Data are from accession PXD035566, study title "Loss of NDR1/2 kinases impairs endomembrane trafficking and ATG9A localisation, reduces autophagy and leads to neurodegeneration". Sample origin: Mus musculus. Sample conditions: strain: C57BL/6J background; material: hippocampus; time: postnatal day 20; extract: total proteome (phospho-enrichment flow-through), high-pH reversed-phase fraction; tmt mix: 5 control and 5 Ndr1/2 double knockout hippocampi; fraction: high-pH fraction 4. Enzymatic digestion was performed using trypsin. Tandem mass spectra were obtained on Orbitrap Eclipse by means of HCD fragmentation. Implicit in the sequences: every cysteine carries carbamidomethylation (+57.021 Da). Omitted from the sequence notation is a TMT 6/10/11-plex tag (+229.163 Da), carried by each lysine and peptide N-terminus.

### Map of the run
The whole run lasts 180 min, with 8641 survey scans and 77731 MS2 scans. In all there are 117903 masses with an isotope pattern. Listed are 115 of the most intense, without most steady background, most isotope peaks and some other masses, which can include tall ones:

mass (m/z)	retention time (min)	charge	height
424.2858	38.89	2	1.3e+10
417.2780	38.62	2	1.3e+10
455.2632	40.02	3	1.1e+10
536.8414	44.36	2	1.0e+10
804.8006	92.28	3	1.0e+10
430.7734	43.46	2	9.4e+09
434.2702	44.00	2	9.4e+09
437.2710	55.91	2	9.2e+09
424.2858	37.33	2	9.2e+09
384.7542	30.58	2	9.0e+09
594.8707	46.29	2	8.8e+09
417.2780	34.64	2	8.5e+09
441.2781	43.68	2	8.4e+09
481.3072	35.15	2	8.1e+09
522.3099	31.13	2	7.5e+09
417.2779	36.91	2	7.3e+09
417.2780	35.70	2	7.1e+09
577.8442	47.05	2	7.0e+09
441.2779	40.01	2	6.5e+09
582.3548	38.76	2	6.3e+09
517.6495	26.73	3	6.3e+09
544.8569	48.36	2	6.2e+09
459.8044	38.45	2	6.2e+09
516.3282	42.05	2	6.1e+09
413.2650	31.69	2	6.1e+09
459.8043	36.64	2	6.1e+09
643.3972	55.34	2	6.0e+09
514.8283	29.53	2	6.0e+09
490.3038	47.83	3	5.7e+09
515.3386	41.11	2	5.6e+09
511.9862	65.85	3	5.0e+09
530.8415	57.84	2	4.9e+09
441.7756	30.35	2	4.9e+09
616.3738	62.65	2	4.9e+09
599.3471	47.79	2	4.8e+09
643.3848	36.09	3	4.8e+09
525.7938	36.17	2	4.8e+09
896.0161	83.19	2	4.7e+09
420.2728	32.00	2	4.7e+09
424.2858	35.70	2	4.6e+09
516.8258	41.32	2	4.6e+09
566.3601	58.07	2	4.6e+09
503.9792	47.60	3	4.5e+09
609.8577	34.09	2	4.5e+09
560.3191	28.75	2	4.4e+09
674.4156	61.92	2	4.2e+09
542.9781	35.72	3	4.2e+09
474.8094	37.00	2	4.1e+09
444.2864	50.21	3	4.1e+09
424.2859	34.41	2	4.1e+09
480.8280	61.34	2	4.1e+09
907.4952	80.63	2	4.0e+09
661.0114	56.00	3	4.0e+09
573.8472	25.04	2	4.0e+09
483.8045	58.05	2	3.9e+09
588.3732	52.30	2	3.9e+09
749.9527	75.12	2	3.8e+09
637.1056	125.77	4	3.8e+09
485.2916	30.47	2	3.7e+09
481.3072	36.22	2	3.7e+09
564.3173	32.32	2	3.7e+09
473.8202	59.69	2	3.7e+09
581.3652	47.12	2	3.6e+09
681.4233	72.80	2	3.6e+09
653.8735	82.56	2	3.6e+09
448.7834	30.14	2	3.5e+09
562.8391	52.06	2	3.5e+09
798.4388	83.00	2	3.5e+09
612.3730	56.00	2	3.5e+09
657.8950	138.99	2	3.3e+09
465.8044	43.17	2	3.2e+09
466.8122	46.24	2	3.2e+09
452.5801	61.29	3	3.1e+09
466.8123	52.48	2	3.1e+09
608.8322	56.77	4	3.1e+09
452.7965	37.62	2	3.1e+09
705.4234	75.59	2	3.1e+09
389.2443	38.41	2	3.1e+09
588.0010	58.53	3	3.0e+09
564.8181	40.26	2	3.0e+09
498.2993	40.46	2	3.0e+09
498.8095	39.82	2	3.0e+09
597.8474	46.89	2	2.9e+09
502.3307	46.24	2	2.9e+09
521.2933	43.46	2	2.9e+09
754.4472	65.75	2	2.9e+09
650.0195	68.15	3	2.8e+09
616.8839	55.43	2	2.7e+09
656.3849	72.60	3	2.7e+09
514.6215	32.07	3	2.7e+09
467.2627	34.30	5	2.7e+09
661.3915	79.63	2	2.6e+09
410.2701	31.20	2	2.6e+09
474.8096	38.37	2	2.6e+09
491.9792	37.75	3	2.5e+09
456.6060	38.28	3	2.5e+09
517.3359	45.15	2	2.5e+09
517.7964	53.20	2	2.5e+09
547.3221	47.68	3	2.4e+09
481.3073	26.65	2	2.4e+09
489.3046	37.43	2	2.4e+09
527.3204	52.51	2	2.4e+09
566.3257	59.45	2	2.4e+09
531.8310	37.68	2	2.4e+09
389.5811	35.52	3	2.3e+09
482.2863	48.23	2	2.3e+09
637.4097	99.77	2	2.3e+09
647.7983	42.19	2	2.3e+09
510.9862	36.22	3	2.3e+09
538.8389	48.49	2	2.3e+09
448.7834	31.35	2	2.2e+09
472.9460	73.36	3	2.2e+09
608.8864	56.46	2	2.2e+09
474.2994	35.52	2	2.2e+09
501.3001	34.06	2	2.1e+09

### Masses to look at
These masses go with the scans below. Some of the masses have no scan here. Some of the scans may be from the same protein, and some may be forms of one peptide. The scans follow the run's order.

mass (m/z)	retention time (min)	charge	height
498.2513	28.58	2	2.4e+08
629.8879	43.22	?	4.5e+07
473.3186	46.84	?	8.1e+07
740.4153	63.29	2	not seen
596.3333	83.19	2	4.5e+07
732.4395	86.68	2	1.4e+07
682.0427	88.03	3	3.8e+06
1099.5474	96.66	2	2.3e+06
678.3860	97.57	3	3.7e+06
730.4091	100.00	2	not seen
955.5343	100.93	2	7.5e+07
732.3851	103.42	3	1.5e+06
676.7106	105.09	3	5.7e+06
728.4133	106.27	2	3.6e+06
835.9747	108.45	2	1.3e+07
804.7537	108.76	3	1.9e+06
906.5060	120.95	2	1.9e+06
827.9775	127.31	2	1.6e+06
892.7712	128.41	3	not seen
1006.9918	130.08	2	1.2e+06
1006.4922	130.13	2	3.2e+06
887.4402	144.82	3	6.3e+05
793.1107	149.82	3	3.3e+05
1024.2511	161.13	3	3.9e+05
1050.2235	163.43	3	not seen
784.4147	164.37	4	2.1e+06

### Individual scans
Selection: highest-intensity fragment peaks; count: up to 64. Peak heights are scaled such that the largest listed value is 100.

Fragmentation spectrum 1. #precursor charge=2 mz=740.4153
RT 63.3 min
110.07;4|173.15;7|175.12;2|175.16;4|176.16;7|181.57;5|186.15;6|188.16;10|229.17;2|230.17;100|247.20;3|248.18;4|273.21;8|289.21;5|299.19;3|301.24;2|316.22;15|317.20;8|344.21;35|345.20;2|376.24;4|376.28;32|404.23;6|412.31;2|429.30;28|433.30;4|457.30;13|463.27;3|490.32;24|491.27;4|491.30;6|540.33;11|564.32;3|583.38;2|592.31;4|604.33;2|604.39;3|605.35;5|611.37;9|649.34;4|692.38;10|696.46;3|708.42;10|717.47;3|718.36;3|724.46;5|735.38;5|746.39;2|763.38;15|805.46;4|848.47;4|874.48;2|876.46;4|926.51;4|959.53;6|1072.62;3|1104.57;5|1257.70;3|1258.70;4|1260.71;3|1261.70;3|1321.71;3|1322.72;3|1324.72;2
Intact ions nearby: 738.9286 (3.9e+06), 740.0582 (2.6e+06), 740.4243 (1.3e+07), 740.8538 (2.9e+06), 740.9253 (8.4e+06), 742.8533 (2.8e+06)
First choice: NIM(ox)ALSDGGK
Match confidence: firm
From: Calbindin (Calb1, P12658)
Peak labels:
230.17 → intact tag
316.22 → a1
344.21 → b1
376.28 → y1
429.30 → a2
433.30 → y2
457.30 → b2
490.32 → y3
540.33 → b3-CH4SO
604.33 → b3
605.35 → y4
611.37 → b4-CH4SO
692.38 → y5
708.42 → precursor-CH4SO^2+
724.46 → b5-CH4SO
805.46 → y6
926.51 → b7-CH4SO
959.53 → y8-CH4SO
1072.62 → y9-CH4SO
Another precursor seems to contribute: SSSTGNLLDK (2+, m/z 740.43): b2 404.23, b3 491.27, y2 491.30, b4 592.31, y3 604.39, b5 649.34, y4 717.47, b6 763.38, b7 876.46, b9 1104.57

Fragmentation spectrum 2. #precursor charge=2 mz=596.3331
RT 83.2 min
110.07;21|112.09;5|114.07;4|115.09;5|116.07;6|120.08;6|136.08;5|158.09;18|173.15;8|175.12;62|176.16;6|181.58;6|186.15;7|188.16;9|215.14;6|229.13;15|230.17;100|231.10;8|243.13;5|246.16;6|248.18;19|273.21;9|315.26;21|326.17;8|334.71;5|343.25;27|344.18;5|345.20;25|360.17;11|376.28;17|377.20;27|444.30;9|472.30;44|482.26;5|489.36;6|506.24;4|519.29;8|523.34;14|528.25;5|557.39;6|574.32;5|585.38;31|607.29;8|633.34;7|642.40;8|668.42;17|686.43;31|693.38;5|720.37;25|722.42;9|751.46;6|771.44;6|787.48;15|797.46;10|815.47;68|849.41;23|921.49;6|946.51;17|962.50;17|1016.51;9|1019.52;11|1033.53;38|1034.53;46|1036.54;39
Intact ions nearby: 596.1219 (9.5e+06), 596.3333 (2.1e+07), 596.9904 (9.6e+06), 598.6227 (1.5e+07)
First choice: LELTEMAR
Match confidence: firm
From: Calbindin (Calb1, P12658)
Peak labels:
112.09 → imm R-NH3
158.09 → y1-NH3
175.12 → y1
215.14 → int(LT)
229.13 → y2-NH3
230.17 → intact tag
231.10 → int(TE)
243.13 → int(EL)
246.16 → y2
315.26 → a1
326.17 → int(ELT-H2O)
343.25 → b1
344.18 → int(ELT)
360.17 → y3-NH3
377.20 → y3
444.30 → a2
472.30 → b2
506.24 → y4
557.39 → a3
585.38 → b3
607.29 → y5
668.42 → b4-H2O
686.43 → b4
720.37 → y6
787.48 → a5
797.46 → b5-H2O
815.47 → b5
849.41 → y7
946.51 → b6

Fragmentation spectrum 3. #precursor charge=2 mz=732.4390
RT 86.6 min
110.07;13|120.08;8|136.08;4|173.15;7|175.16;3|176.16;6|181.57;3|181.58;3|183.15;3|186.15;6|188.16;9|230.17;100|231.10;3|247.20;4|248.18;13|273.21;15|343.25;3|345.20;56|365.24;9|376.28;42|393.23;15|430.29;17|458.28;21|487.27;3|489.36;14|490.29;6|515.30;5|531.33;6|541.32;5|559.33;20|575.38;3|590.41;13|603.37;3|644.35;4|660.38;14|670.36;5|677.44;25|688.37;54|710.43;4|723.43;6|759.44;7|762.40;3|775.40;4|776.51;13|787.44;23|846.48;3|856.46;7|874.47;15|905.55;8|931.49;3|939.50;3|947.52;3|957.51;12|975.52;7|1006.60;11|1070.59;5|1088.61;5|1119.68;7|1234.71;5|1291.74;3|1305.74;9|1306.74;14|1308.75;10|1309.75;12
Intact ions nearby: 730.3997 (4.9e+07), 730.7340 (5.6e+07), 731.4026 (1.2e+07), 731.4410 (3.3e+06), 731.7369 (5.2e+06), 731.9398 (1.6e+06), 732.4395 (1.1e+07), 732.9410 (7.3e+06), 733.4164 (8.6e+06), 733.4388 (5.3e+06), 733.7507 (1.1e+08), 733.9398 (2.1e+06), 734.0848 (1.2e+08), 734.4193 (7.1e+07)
First choice: DLTEVSTLK
Match confidence: firm
From: DCC-interacting protein 13-beta (Appl2, Q8K3G9)
Peak labels:
230.17 → intact tag
231.10 → int(TE)
345.20 → b1
376.28 → y1
430.29 → a2
458.28 → b2
489.36 → y2
531.33 → a3
541.32 → b3-H2O
559.33 → b3
590.41 → y3
660.38 → a4
670.36 → b4-H2O
677.44 → y4
688.37 → b4
723.43 → precursor-H2O^2+
759.44 → a5
776.51 → y5
787.44 → b5
846.48 → a6
856.46 → b6-H2O
874.47 → b6
905.55 → y6
947.52 → a7
957.51 → b7-H2O
975.52 → b7
1006.60 → y7
1070.59 → b8-H2O
1088.61 → b8
1119.68 → y8

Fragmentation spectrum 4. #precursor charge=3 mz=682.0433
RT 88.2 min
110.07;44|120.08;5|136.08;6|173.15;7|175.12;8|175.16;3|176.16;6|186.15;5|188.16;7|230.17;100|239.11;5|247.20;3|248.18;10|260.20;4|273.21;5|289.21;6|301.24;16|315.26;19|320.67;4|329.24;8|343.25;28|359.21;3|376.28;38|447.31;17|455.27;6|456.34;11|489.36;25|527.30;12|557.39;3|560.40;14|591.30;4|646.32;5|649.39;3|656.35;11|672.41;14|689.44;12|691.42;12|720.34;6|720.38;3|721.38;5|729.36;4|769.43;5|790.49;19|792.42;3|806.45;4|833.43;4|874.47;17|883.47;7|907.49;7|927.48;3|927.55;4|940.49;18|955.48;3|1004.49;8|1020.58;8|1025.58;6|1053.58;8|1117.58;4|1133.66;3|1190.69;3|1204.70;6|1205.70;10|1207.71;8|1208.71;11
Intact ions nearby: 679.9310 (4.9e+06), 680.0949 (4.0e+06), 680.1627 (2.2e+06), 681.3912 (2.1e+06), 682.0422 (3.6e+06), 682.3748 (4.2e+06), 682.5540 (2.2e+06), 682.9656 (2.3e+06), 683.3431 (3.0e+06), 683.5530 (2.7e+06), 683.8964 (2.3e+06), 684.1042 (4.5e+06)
First choice: VM(ox)DELNGLHTELAK
Match confidence: firm
From: DCC-interacting protein 13-beta (Appl2, Q8K3G9)
Peak labels:
110.07 → imm H
230.17 → intact tag
301.24 → a1
329.24 → b1
376.28 → y1
447.31 → y2
455.27 → y6-H2O^2+
527.30 → b3-CH4SO
560.40 → y3
591.30 → b3
656.35 → b4-CH4SO
672.41 → y4-NH3
689.44 → y4
720.34 → b4
769.43 → b5-CH4SO
790.49 → y5
833.43 → b5
883.47 → b6-CH4SO
927.55 → y6
940.49 → b7-CH4SO
1004.49 → b7
1053.58 → b8-CH4SO
1117.58 → b8
Another precursor seems to contribute: LLTDSDLK (2+, m/z 681.91): b2 456.34, y2 489.36, b3 557.39, y4 691.42, y5 806.45, b6 874.47, y6 907.49, y7 1020.58

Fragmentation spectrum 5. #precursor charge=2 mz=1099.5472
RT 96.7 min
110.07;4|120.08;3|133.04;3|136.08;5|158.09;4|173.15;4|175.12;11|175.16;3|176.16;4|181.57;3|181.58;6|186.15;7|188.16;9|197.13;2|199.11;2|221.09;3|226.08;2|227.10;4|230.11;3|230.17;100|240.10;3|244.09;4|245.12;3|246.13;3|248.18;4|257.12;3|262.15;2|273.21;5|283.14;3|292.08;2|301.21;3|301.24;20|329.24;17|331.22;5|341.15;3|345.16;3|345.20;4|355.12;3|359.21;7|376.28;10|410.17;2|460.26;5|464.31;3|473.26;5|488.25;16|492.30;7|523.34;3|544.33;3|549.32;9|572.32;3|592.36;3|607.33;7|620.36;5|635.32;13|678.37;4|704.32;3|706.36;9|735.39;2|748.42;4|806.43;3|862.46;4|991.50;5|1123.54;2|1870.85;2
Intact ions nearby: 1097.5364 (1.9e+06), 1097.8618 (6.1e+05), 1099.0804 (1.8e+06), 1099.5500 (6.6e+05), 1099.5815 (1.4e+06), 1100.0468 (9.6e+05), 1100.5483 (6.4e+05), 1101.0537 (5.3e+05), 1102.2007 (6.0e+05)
First choice: VYGAQNEMCLATQQLSR
Match confidence: firm
From: DCC-interacting protein 13-beta (Appl2, Q8K3G9)
Peak labels:
133.04 → imm C(cam)
136.08 → imm Y
158.09 → y1-NH3
175.12 → y1
230.17 → intact tag
245.12 → y2-NH3
257.12 → int(GAQ)
262.15 → y2
301.24 → a1
329.24 → b1
345.16 → int(CLA)
464.31 → a2
492.30 → b2
549.32 → b3
592.36 → a4
620.36 → b4
748.42 → b5
862.46 → b6
991.50 → b7

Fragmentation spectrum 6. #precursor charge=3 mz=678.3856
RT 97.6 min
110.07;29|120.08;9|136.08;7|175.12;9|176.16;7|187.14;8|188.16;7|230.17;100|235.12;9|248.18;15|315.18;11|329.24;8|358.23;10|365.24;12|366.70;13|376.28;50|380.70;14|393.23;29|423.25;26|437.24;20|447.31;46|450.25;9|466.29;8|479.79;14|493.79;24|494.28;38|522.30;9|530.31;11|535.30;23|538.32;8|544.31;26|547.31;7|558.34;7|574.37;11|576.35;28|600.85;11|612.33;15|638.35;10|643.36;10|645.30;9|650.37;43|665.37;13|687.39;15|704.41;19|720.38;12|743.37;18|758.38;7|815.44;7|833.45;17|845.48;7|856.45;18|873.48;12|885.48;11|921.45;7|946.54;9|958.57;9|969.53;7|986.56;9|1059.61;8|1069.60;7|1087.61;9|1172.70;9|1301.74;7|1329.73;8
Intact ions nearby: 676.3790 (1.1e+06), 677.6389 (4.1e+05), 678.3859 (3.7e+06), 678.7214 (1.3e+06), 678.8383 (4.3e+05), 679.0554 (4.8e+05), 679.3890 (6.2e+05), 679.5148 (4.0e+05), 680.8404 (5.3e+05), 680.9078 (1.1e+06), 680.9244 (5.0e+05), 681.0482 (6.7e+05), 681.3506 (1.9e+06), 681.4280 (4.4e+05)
First choice: ERNMLLTLEQEAK
Match confidence: firm
From: Large ribosomal subunit protein uL29m (Mrpl47, Q8K2Y7)
Peak labels:
230.17 → intact tag
315.18 → b3^2+
376.28 → y1
380.70 → b4^2+
437.24 → b5^2+
447.31 → y2
493.79 → b6^2+
535.30 → b7-H2O^2+
544.31 → b7^2+
558.34 → y3-H2O
576.35 → y3
600.85 → b8^2+
612.33 → b3-NH3
665.37 → b9^2+
687.39 → y4-NH3
704.41 → y4
743.37 → b4-NH3
815.44 → y5-H2O
833.45 → y5
845.48 → a5
856.45 → b5-NH3
873.48 → b5
946.54 → y6
958.57 → a6
969.53 → b6-NH3
986.56 → b6
1059.61 → a7
1069.60 → b7-H2O
1087.61 → b7
1301.74 → a9
1329.73 → b9

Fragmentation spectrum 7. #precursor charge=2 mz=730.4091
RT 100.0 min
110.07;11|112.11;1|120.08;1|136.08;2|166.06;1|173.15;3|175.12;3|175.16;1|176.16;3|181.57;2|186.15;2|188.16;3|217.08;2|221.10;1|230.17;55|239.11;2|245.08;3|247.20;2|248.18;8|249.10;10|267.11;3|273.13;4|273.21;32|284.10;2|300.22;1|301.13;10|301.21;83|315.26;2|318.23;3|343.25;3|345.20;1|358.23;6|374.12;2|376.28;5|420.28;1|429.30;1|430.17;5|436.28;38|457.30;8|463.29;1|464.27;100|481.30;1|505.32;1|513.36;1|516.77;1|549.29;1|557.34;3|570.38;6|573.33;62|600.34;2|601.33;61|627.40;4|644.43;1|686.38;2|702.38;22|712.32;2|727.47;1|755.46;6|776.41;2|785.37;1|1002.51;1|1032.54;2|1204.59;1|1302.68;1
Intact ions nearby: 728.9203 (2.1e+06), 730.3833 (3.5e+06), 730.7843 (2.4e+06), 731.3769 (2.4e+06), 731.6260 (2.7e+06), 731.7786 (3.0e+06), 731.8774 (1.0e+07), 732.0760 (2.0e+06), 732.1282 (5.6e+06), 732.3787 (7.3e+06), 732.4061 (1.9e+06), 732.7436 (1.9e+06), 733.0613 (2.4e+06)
First choice: no confident match

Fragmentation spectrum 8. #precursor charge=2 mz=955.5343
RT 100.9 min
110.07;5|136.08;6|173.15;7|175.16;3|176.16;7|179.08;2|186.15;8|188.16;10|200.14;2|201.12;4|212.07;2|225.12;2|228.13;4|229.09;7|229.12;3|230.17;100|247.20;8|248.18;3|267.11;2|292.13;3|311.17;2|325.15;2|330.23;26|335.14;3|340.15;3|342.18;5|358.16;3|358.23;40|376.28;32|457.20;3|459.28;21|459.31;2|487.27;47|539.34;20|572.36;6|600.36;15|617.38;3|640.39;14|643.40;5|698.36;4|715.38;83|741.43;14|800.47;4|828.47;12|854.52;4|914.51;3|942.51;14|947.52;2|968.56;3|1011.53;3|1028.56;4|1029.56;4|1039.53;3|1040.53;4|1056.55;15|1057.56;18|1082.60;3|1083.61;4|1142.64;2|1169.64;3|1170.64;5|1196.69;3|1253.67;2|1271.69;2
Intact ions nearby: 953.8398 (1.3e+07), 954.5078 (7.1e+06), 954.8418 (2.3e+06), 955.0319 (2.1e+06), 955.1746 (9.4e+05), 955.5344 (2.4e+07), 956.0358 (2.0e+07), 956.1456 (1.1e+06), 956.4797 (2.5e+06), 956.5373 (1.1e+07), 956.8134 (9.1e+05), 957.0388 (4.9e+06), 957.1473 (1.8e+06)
First choice: QELDINNITTYK
Match confidence: firm
From: Calbindin (Calb1, P12658)
Peak labels:
136.08 → imm Y
200.14 → int(IN-CO)
201.12 → int(LD-CO)
228.13 → int(IN)
229.09 → int(NN)
229.12 → int(LD)
230.17 → intact tag
330.23 → a1
340.15 → int(ELD-H2O)
342.18 → int(INN)
358.16 → int(ELD)
358.23 → b1
376.28 → y1
457.20 → int(DINN)
459.28 → a2
487.27 → b2
539.34 → y2
572.36 → a3
600.36 → b3
640.39 → y3
698.36 → b4-NH3
715.38 → b4
741.43 → y4
800.47 → a5
828.47 → b5
854.52 → y5
914.51 → a6
942.51 → b6
968.56 → y6
1028.56 → a7
1029.56 → a7 13C
1039.53 → b7-NH3
1040.53 → b7-NH3 13C
1056.55 → b7
1057.56 → b7 13C
1082.60 → y7
1169.64 → b8

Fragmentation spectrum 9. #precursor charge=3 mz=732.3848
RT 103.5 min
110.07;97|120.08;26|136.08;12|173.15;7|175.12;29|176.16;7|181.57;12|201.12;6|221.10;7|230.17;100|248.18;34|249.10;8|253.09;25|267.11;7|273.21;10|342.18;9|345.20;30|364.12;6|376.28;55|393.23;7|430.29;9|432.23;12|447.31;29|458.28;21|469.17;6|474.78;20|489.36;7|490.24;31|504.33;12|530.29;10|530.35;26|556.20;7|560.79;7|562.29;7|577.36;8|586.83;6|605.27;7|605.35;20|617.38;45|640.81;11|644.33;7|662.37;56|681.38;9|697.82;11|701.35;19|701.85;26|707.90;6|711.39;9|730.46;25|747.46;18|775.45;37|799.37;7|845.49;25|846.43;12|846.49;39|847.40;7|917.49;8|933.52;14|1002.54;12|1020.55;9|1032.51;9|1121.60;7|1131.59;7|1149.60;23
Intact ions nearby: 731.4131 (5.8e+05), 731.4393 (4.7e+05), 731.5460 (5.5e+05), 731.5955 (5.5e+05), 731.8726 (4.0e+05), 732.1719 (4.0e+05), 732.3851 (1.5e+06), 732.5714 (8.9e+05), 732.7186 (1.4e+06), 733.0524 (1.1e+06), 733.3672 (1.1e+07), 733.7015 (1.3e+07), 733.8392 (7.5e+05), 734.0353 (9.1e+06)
First choice: DLFGLASSEHDLSM(ox)AK
Match confidence: firm
From: DCC-interacting protein 13-beta (Appl2, Q8K3G9)
Peak labels:
110.07 → imm H
120.08 → imm F
201.12 → int(LS)
230.17 → intact tag
249.10 → int(EH-H2O)
253.09 → int(HD)
267.11 → int(EH)
345.20 → b1
376.28 → y1
430.29 → a2
447.31 → y2
458.28 → b2
469.17 → int(SEHD)
530.35 → y3-CH4SO
577.36 → a3
605.35 → b3
617.38 → y4-CH4SO
662.37 → b4
681.38 → y4
701.35 → b11^2+
701.85 → y11-H2O^2+
730.46 → y5-CH4SO
747.46 → a5
775.45 → b5
845.49 → y6-CH4SO
846.49 → b6
933.52 → b7
1002.54 → b8-H2O
1020.55 → b8
1121.60 → a9
1131.59 → b9-H2O
1149.60 → b9

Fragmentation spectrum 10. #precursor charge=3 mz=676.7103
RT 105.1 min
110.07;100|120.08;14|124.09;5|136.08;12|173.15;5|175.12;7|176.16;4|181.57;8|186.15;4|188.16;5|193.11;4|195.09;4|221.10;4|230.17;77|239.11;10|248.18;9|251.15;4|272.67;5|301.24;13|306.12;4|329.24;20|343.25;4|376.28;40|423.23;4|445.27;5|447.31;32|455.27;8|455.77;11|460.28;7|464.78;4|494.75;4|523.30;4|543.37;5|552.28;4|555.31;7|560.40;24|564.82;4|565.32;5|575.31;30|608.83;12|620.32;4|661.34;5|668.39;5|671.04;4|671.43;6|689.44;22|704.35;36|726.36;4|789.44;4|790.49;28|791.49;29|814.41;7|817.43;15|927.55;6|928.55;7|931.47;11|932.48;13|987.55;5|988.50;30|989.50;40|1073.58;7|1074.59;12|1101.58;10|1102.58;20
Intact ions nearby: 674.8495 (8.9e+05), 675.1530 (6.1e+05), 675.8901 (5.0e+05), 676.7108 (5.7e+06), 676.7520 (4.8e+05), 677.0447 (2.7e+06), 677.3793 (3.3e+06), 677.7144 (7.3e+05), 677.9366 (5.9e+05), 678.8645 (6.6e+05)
Against scan 4, the neutral mass is about 16.00 Da lighter. Shared peaks include that scan's b1, y1, y2, y3, y4, y5 and y6. Shifted by that mass: scan 4's b3 to 575.31, b4 to 704.35, b5 to 817.43, b7 to 988.50, b8 to 1101.58.
First choice: VMDELNGLHTELAK
Match confidence: firm
From: DCC-interacting protein 13-beta (Appl2, Q8K3G9)
Peak labels:
110.07 → imm H
221.10 → int(HT-H2O)
230.17 → intact tag
239.11 → int(HT)
251.15 → int(LH)
301.24 → a1
329.24 → b1
376.28 → y1
447.31 → y2
455.27 → y6-H2O^2+
460.28 → b2
543.37 → y3-NH3
560.40 → y3
575.31 → b3
661.34 → b10-H2O^2+
671.43 → y4-H2O
689.44 → y4
704.35 → b4
789.44 → a5
790.49 → y5
791.49 → y5 13C
817.43 → b5
927.55 → y6
928.55 → y6 13C
931.47 → b6
988.50 → b7
1073.58 → a8
1101.58 → b8

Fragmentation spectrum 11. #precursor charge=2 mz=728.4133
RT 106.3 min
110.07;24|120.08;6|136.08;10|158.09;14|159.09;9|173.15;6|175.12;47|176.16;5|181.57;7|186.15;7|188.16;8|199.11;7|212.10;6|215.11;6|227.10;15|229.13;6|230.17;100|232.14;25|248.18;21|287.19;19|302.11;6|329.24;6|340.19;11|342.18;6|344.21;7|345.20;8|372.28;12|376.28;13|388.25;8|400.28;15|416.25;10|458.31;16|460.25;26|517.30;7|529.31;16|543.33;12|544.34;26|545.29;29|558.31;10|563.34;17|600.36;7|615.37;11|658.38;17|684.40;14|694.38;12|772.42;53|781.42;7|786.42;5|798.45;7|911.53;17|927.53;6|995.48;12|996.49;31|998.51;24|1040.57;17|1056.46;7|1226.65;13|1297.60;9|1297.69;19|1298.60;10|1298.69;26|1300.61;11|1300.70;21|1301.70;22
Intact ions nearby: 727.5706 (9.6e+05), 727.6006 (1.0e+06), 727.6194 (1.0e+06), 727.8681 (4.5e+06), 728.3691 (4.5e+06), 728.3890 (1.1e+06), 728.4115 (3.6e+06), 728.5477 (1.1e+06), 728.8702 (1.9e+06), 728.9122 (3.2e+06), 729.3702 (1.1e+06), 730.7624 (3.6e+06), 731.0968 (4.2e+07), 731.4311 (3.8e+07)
First choice: WELNPEIVAR
Match confidence: firm
From: Large ribosomal subunit protein bL9m (Mrpl9, Q99N94)
Peak labels:
158.09 → y1-NH3
159.09 → imm W
175.12 → y1
229.13 → y2-NH3
230.17 → intact tag
340.19 → int(PEI)
388.25 → a1
416.25 → b1
458.31 → y4
517.30 → a2
545.29 → b2
658.38 → b3
684.40 → y6
772.42 → b4
781.42 → y7-NH3
798.45 → y7
911.53 → y8
998.51 → b6
1040.57 → y9
Another precursor seems to contribute: GIYMWDVEGR (2+, m/z 727.87): y2 232.14, b2 400.28, y4 460.25, b3 563.34, b4 694.38, b6 995.48

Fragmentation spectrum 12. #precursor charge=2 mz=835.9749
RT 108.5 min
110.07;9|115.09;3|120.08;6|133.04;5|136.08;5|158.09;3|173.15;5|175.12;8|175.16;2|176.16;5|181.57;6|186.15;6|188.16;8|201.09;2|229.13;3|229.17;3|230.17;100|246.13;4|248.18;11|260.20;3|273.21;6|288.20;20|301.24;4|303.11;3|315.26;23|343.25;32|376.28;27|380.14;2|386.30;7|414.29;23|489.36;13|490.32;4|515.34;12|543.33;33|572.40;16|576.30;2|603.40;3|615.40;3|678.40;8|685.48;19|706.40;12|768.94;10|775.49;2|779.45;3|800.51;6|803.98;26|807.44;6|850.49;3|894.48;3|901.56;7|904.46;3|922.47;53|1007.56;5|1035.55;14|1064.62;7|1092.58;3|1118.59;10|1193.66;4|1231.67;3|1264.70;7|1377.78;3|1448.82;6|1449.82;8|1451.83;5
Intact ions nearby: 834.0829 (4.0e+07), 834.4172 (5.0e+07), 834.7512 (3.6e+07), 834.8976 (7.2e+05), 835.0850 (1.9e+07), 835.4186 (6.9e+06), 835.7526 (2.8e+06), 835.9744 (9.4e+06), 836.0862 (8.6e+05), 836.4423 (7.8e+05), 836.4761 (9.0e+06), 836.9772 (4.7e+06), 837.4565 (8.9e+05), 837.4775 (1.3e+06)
First choice: LAEYTDLM(ox)LK
Match confidence: firm
From: Calbindin (Calb1, P12658)
Peak labels:
136.08 → imm Y
230.17 → intact tag
315.26 → a1
343.25 → b1
376.28 → y1
380.14 → int(YTD)
386.30 → a2
414.29 → b2
489.36 → y2
515.34 → a3
543.33 → b3
572.40 → y3-CH4SO
678.40 → a4
685.48 → y4-CH4SO
706.40 → b4
779.45 → a5
800.51 → y5-CH4SO
803.98 → precursor-CH4SO^2+
807.44 → b5
894.48 → a6
901.56 → y6-CH4SO
904.46 → b6-H2O
922.47 → b6
1007.56 → a7
1035.55 → b7
1064.62 → y7-CH4SO
1118.59 → b8-CH4SO
1193.66 → y8-CH4SO
1231.67 → b9-CH4SO
1264.70 → y9-CH4SO

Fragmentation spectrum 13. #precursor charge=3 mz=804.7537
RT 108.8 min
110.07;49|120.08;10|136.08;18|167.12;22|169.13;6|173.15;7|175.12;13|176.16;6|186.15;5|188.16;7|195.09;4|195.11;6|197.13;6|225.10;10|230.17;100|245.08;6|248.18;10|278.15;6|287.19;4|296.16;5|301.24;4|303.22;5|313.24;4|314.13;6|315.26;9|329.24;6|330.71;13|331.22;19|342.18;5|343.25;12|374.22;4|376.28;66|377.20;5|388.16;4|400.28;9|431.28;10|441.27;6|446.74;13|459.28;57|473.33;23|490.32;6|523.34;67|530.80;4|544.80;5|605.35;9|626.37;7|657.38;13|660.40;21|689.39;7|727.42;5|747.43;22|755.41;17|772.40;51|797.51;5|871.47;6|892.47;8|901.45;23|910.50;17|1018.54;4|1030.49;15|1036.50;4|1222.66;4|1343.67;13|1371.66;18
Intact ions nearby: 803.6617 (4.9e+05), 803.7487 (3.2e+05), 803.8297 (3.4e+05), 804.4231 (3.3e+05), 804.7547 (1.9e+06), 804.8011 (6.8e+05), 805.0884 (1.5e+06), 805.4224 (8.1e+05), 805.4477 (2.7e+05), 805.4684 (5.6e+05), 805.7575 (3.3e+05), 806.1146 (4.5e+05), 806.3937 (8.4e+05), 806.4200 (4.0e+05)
First choice: LFDSNN(deam)DGKLELTEMAR
Match confidence: speculative
Also possible: LFDSN(deam)NDGKLELTEMAR (speculative)
Too few site-determining ions to place the modification firmly.
From: Calbindin (Calb1, P12658), if the peptide is right
Peak labels (best match):
120.08 → imm F
175.12 → y1
230.17 → intact tag
315.26 → a1
343.25 → b1
377.20 → y3
490.32 → b2
605.35 → b3
1018.54 → b14^2+

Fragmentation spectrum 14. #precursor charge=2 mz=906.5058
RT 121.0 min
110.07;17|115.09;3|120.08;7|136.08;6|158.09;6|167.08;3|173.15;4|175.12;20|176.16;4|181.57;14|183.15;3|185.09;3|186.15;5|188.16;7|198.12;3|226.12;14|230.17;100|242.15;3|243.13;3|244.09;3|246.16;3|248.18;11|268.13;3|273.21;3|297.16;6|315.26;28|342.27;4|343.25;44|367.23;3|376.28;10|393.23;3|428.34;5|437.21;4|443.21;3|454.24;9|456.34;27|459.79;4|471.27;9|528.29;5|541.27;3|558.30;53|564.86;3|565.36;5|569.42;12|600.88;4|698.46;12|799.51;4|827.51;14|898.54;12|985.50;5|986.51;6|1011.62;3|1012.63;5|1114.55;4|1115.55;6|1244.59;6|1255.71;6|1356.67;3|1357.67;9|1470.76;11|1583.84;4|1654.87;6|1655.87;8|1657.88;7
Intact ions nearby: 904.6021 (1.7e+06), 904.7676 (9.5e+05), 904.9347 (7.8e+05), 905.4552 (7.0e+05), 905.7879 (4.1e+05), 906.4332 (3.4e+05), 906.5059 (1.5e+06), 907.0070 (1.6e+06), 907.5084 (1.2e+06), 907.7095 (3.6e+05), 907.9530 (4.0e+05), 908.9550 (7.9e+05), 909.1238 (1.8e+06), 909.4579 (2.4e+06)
First choice: LLLEEALQDSPQAR
Match confidence: firm
From: DCC-interacting protein 13-beta (Appl2, Q8K3G9)
Peak labels:
158.09 → y1-NH3
167.08 → int(SP-H2O)
175.12 → y1
185.09 → int(SP)
198.12 → int(PQ-CO)
226.12 → int(PQ)
230.17 → intact tag
242.15 → int(LQ)
243.13 → int(LE)
244.09 → int(QD)
246.16 → y2
297.16 → int(PQA)
315.26 → a1
343.25 → b1
428.34 → a2
443.21 → int(LEEA)
454.24 → y4-NH3
456.34 → b2
471.27 → y4
541.27 → y5-NH3
558.30 → y5
569.42 → b3
698.46 → b4
799.51 → a5
827.51 → b5
898.54 → b6
985.50 → y9
1011.62 → b7
1114.55 → y10
1356.67 → y12

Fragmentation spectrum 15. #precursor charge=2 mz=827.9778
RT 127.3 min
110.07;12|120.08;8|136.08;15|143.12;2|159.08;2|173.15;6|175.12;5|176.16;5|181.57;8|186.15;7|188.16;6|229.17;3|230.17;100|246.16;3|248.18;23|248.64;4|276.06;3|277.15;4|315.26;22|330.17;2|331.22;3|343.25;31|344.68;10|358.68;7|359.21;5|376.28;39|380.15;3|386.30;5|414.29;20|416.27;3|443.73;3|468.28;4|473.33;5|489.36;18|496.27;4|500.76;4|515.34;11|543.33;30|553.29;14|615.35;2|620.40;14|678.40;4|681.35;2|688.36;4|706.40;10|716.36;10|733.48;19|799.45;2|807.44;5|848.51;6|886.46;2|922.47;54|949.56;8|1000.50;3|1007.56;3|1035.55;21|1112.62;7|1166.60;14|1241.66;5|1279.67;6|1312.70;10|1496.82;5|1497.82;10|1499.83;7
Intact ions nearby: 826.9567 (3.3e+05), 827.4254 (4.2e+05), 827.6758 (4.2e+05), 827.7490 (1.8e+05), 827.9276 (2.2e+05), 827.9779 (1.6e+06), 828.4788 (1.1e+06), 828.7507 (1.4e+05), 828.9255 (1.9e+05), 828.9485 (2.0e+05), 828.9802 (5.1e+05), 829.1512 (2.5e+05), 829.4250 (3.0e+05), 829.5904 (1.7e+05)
Compared with scan 12, the neutral mass is about 15.99 Da lighter. Shared peaks include scan 12's b2, b3, b4, b5, b6, b7, y1 and y2.
First choice: LAEYTDLMLK
Match confidence: firm
From: Calbindin (Calb1, P12658)
Peak labels:
136.08 → imm Y
230.17 → intact tag
315.26 → a1
330.17 → int(TDL)
343.25 → b1
376.28 → y1
380.15 → int(YTD)
386.30 → a2
414.29 → b2
489.36 → y2
515.34 → a3
543.33 → b3
620.40 → y3
678.40 → a4
706.40 → b4
733.48 → y4
807.44 → b5
848.51 → y5
922.47 → b6
949.56 → y6
1007.56 → a7
1035.55 → b7
1112.62 → y7
1166.60 → b8
1241.66 → y8
1279.67 → b9
1312.70 → y9

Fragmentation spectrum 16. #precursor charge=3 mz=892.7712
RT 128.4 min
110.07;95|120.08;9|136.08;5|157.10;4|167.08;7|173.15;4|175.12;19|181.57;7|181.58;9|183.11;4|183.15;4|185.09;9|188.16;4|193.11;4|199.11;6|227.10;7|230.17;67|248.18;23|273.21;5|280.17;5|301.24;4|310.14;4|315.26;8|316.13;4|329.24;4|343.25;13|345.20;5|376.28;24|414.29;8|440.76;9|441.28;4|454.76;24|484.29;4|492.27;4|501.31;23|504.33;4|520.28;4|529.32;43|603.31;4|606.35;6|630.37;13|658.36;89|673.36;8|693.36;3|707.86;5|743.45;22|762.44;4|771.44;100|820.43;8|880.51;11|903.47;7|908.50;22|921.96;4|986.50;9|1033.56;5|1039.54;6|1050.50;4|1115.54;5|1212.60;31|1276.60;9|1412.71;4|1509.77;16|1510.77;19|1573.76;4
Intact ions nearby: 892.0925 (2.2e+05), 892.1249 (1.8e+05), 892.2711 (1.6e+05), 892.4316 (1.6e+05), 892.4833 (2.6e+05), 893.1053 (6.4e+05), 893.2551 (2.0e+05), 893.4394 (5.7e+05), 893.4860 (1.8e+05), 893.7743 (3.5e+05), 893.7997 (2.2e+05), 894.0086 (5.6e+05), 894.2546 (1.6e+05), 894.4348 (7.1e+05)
First choice: LADELHMPSLPEM(ox)M(ox)FGDNVLR
Match confidence: firm
From: TIP41-like protein (Tiprl, Q8BH58)
Peak labels:
110.07 → imm H
120.08 → imm F
157.10 → int(PS-CO)
167.08 → int(PS-H2O)
175.12 → y1
185.09 → int(PS)
199.11 → int(PE-CO)
227.10 → int(PE)
230.17 → intact tag
315.26 → a1
316.13 → int(MPS)
343.25 → b1
414.29 → b2
454.76 → b6^2+
484.29 → y4-NH3
501.31 → y4
520.28 → b7^2+
529.32 → b3
603.31 → b9-H2O^2+
630.37 → a4
658.36 → b4
673.36 → y6
743.45 → a5
771.44 → b5
820.43 → y7
880.51 → a6
903.47 → y8-CH4SO
908.50 → b6
1039.54 → b7
1050.50 → y9-CH4SO
1276.60 → y11-CH4SO
1573.76 → y14-CH4SO

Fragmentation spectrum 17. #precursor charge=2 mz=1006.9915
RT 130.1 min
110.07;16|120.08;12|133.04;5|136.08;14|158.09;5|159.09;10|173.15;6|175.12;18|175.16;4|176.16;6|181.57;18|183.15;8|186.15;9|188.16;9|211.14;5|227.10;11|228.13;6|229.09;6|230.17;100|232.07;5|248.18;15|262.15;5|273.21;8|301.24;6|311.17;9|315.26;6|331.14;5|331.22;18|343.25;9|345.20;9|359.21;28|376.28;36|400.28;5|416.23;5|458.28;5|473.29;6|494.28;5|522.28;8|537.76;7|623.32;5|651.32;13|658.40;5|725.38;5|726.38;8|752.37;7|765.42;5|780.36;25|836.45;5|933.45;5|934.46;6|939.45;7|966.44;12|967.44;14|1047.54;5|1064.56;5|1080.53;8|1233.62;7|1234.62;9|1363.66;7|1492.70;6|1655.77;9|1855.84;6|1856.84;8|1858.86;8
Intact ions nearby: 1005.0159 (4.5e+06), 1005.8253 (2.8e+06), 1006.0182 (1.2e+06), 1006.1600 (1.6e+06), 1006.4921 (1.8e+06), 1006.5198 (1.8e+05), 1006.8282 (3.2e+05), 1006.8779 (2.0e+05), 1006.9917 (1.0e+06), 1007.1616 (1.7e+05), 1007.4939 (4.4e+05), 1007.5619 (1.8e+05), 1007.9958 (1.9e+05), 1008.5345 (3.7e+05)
First choice: EYEEWICAVNNISR via the M+1 peak
Match confidence: firm
From: DCC-interacting protein 13-beta (Appl2, Q8K3G9)
Peak labels:
133.04 → imm C(cam)
136.08 → imm Y
158.09 → y1-NH3
159.09 → imm W
175.12 → y1
230.17 → intact tag
262.15 → y2
331.14 → int(CAV)
331.22 → a1
359.21 → b1
494.28 → a2
522.28 → b2
623.32 → a3
651.32 → b3
752.37 → a4
780.36 → b4
933.45 → y8
934.46 → y8 13C
966.44 → b5
967.44 → b5 13C

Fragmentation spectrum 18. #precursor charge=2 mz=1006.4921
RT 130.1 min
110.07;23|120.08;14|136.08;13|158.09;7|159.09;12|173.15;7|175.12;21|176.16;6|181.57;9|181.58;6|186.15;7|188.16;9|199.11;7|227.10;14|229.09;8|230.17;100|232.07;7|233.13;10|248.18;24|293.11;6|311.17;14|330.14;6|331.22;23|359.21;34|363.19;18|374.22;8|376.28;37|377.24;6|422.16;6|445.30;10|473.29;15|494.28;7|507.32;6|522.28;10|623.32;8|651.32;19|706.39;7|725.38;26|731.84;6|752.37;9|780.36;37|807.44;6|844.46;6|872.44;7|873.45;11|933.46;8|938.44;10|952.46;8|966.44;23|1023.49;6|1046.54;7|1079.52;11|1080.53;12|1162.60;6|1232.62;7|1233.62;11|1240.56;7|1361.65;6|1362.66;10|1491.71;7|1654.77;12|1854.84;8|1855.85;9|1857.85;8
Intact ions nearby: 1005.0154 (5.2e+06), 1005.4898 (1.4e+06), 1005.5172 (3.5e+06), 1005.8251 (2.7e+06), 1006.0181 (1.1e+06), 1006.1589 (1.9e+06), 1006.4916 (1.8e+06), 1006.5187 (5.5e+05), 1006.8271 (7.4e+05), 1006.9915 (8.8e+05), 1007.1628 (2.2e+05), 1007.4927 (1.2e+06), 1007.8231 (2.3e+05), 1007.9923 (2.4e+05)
First choice: EYEEWICAVNNISR
Match confidence: firm
From: DCC-interacting protein 13-beta (Appl2, Q8K3G9)
Peak labels:
136.08 → imm Y
158.09 → y1-NH3
159.09 → imm W
175.12 → y1
230.17 → intact tag
331.22 → a1
359.21 → b1
422.16 → int(YEE)
494.28 → a2
522.28 → b2
623.32 → a3
651.32 → b3
752.37 → a4
780.36 → b4
933.46 → y8
938.44 → a5
966.44 → b5
1046.54 → y9
1079.52 → b6
1080.53 → b6 13C
1232.62 → y10
1361.65 → y11
1362.66 → y11 13C

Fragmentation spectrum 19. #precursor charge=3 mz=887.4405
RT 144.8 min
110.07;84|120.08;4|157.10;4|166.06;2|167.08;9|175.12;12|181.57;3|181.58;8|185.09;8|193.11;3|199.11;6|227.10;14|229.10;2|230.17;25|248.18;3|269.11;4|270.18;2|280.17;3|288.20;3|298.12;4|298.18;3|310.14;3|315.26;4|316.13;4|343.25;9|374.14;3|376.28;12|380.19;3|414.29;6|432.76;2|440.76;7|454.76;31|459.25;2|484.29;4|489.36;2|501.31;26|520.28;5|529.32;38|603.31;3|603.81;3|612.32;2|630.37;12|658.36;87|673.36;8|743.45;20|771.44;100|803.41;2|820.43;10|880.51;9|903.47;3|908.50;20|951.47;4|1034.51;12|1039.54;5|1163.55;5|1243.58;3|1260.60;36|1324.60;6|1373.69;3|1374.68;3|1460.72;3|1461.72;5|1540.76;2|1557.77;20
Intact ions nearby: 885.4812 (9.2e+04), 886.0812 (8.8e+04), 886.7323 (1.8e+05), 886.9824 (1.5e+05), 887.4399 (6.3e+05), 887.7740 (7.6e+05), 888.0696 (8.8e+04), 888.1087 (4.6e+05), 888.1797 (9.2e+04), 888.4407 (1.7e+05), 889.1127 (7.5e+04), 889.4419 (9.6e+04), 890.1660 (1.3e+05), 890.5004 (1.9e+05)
Against scan 16, the neutral mass is about 15.99 Da lighter. Shared peaks include that scan's b6, b6^2+, b7, b7^2+, y1, y4, y6 and y7.
First choice: LADELHMPSLPEM(ox)MFGDNVLR
Match confidence: good
From: TIP41-like protein (Tiprl, Q8BH58)
Peak labels:
110.07 → imm H
120.08 → imm F
157.10 → int(PS-CO)
167.08 → int(PS-H2O)
175.12 → y1
185.09 → int(PS)
199.11 → int(PE-CO)
227.10 → int(PE)
229.10 → int(MP)
230.17 → intact tag
269.11 → int(HM)
280.17 → int(PSL-H2O)
288.20 → y2
298.12 → int(MPS-H2O)
298.18 → int(PSL)
315.26 → a1
316.13 → int(MPS)
343.25 → b1
374.14 → int(PEM(ox))
380.19 → int(ELH)
414.29 → b2
454.76 → b6^2+
484.29 → y4-NH3
501.31 → y4
520.28 → b7^2+
529.32 → b3
603.31 → b9-H2O^2+
603.81 → b9-H2O^2+ 13C
612.32 → b9^2+
630.37 → a4
658.36 → b4
673.36 → y6
743.45 → a5
771.44 → b5
803.41 → y7-NH3
820.43 → y7
880.51 → a6
908.50 → b6
951.47 → y8
1034.51 → y9-CH4SO
1039.54 → b7
1163.55 → y10-CH4SO
1260.60 → y11-CH4SO
1324.60 → y11
1373.69 → y12-CH4SO
1374.68 → y12-CH4SO 13C
1460.72 → y13-CH4SO
1461.72 → y13-CH4SO 13C
1557.77 → y14-CH4SO

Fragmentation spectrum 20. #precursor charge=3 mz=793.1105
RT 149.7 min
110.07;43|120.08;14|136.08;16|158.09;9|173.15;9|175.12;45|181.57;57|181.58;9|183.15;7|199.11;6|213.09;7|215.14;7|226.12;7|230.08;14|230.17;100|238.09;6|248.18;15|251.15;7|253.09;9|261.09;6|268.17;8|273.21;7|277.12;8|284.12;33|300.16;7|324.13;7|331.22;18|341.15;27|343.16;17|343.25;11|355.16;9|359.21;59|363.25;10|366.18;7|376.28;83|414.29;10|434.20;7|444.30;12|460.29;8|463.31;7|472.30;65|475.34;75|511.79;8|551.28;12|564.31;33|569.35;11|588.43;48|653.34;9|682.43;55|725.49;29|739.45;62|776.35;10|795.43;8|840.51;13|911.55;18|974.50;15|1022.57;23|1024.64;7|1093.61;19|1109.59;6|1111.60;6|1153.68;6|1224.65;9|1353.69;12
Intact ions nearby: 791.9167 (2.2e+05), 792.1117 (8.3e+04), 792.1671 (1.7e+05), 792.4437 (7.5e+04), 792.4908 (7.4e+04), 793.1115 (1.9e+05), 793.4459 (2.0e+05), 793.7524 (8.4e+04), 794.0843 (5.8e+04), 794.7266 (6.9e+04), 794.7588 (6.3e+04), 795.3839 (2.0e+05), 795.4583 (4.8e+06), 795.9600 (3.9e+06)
First choice: ELPLGPADAMELADHLVK
Match confidence: firm
From: Integrator complex subunit 1 (Ints1, Q6P4S8)
Peak labels:
110.07 → imm H
226.12 → int(GPA)
230.17 → intact tag
251.15 → int(HL)
253.09 → int(DH)
261.09 → int(ME)
268.17 → int(PLG)
284.12 → int(PAD)
300.16 → int(LAD)
324.13 → int(ADH)
331.22 → a1
341.15 → int(GPAD)
355.16 → int(PADA)
359.21 → b1
363.25 → y4^2+
366.18 → int(DHL)
376.28 → y1
444.30 → a2
472.30 → b2
475.34 → y2
551.28 → int(PLGPAD)
569.35 → b3
588.43 → y3
682.43 → b4
725.49 → y4
739.45 → b5
840.51 → y5
911.55 → y6
1022.57 → b8
1024.64 → y7
1093.61 → b9
1153.68 → y8
1224.65 → b10
1353.69 → b11

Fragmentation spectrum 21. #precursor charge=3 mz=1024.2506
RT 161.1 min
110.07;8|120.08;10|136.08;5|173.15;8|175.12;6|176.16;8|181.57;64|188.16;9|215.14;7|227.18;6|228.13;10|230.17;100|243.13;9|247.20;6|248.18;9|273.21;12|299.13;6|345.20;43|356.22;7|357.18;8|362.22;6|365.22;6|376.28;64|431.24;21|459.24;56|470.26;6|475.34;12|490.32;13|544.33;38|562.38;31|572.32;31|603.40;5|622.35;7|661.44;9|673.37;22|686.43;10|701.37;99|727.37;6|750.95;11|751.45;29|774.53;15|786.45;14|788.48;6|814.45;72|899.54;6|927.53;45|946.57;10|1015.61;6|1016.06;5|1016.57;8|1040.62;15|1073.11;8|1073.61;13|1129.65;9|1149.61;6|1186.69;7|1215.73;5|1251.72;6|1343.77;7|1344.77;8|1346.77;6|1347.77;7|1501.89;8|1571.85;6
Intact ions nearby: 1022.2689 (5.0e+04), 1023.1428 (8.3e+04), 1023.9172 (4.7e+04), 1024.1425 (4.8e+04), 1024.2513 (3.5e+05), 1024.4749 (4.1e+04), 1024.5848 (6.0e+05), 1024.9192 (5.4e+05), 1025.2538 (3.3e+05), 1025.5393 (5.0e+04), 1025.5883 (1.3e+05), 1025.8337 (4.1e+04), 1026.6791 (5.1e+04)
First choice: DNLELILTQSVDEIGVRGDLVSVK
Match confidence: firm
From: Large ribosomal subunit protein bL9m (Mrpl9, Q99N94)
Peak labels:
215.14 → int(LT)
227.18 → int(LI)
228.13 → int(NL)
230.17 → intact tag
243.13 → int(LE)
345.20 → b1
356.22 → int(LEL)
357.18 → int(NLE)
376.28 → y1
431.24 → a2
459.24 → b2
470.26 → int(NLEL)
475.34 → y2
544.33 → a3
562.38 → y3
572.32 → b3
661.44 → y4
673.37 → a4
686.43 → y11^2+
701.37 → b4
750.95 → y12^2+
774.53 → y5
786.45 → a5
814.45 → b5
899.54 → a6
927.53 → b6
946.57 → y7
1016.06 → y17^2+
1016.57 → y17^2+ 13C
1040.62 → b7
1251.72 → b9-H2O

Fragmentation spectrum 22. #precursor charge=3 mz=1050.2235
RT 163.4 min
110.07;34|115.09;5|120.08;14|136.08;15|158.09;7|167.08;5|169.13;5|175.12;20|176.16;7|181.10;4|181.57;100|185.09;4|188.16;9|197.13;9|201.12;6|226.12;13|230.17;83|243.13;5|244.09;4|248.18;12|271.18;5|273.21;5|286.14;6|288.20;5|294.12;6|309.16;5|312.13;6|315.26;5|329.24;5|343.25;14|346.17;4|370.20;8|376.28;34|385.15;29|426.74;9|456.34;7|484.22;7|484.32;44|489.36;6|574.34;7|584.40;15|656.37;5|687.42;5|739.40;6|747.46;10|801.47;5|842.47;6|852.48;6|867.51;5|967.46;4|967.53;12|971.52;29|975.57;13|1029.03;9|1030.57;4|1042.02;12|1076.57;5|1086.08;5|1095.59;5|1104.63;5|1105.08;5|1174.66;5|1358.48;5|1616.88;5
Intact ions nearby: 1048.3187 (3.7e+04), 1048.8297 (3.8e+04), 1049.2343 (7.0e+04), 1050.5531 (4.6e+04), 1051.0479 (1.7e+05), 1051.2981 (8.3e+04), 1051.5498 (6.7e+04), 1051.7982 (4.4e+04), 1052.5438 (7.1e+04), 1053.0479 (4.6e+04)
First choice: LLQYLDQAVAQDPQTLEQNIM(ox)DK
Match confidence: good
From: Integrator complex subunit 1 (Ints1, Q6P4S8)
Peak labels:
136.08 → imm Y
230.17 → intact tag
315.26 → a1
343.25 → b1
376.28 → y1
456.34 → b2
574.34 → y3-CH4SO
584.40 → b3
687.42 → y4-CH4SO
747.46 → b4
801.47 → y5-CH4SO
975.57 → b6
1174.66 → b8

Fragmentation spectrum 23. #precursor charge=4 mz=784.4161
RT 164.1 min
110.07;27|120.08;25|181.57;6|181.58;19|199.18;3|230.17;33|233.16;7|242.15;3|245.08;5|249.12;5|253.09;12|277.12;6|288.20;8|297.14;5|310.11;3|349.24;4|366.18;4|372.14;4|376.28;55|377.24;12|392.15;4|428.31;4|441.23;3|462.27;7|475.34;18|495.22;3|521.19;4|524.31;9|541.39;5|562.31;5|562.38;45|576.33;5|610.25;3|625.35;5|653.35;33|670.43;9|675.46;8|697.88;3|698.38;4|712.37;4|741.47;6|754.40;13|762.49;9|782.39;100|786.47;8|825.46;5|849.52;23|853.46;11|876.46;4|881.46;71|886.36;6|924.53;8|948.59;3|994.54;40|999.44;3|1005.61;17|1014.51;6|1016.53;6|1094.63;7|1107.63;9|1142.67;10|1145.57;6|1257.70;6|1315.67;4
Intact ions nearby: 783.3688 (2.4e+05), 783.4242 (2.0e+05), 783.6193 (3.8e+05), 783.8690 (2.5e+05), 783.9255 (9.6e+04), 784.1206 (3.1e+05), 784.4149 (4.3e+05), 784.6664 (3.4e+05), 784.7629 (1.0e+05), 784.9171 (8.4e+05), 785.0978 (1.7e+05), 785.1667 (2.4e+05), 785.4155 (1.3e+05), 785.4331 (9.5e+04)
First choice: FFEEVLLFEDELHDHGVSSLSVK
Match confidence: firm
From: TIP41-like protein (Tiprl, Q8BH58)
Peak labels:
110.07 → imm H
120.08 → imm F
230.17 → intact tag
245.08 → int(ED)
249.12 → int(FE-CO)
253.09 → int(HD)
277.12 → int(FE)
310.11 → int(DHG)
349.24 → a1
366.18 → int(LHD)
376.28 → y1
377.24 → b1
392.15 → int(FED)
475.34 → y2
495.22 → int(DELH)
521.19 → int(FEDE)
524.31 → b2
562.38 → y3
625.35 → a3
653.35 → b3
675.46 → y4
697.88 → y11^2+
698.38 → y11^2+ 13C
754.40 → a4
762.49 → y5
782.39 → b4
849.52 → y6
853.46 → a5
876.46 → y14^2+
881.46 → b5
948.59 → y7
994.54 → b6
1005.61 → y8
1014.51 → y16^2+
1107.63 → b7
1142.67 → y9
1257.70 → y10

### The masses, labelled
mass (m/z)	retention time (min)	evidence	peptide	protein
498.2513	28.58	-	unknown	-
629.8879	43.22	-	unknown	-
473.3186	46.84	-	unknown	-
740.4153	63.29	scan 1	NIM(ox)ALSDGGK	Calb1
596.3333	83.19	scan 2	LELTEMAR	Calb1
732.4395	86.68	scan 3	DLTEVSTLK	Appl2
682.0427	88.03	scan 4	VM(ox)DELNGLHTELAK	Appl2
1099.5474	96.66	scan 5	VYGAQNEMCLATQQLSR	Appl2
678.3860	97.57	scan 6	ERNMLLTLEQEAK	Mrpl47
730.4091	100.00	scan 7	unknown	-
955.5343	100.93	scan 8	QELDINNITTYK	Calb1
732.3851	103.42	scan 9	DLFGLASSEHDLSM(ox)AK	Appl2
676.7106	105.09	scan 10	VMDELNGLHTELAK	Appl2
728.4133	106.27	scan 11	WELNPEIVAR	Mrpl9
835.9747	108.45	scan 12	LAEYTDLM(ox)LK	Calb1
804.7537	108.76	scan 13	LFDSNN(deam)DGKLELTEMAR (only a guess)	Calb1, if the peptide is right
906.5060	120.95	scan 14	LLLEEALQDSPQAR	Appl2
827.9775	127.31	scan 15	LAEYTDLMLK	Calb1
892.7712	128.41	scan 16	LADELHMPSLPEM(ox)M(ox)FGDNVLR	Tiprl
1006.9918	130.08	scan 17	EYEEWICAVNNISR via the M+1 peak	Appl2
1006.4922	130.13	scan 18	EYEEWICAVNNISR	Appl2
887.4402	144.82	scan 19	LADELHMPSLPEM(ox)MFGDNVLR	Tiprl
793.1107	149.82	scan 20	ELPLGPADAMELADHLVK	Ints1
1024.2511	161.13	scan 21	DNLELILTQSVDEIGVRGDLVSVK	Mrpl9
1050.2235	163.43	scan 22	LLQYLDQAVAQDPQTLEQNIM(ox)DK	Ints1
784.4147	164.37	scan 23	FFEEVLLFEDELHDHGVSSLSVK	Tiprl

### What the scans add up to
- Scans 1, 2, 8, 12 and 15: 4 peptides of Calbindin (Calb1, P12658). These scans cover residues 143-152, 162-169, 224-235 and 237-246 of its 261 residues. Scan 13 may belong here too.
- Scans 3, 4, 5, 9, 10, 14, 17 and 18: 6 peptides of DCC-interacting protein 13-beta (Appl2, Q8K3G9). These scans cover residues 7-20, 47-63, 92-105, 122-146 and 362-375 of its 662 residues.
- Scans 11 and 21: 2 peptides of Large ribosomal subunit protein bL9m (Mrpl9, Q99N94). These scans cover residues 89-112 and 179-188 of its 265 residues.
- Scans 16, 19 and 23: 2 peptides of TIP41-like protein (Tiprl, Q8BH58). These scans cover residues 36-56 and 149-171 of its 271 residues.
- Scans 20 and 22: 2 peptides of Integrator complex subunit 1 (Ints1, Q6P4S8). These scans cover residues 666-683 and 1263-1285 of its 2195 residues.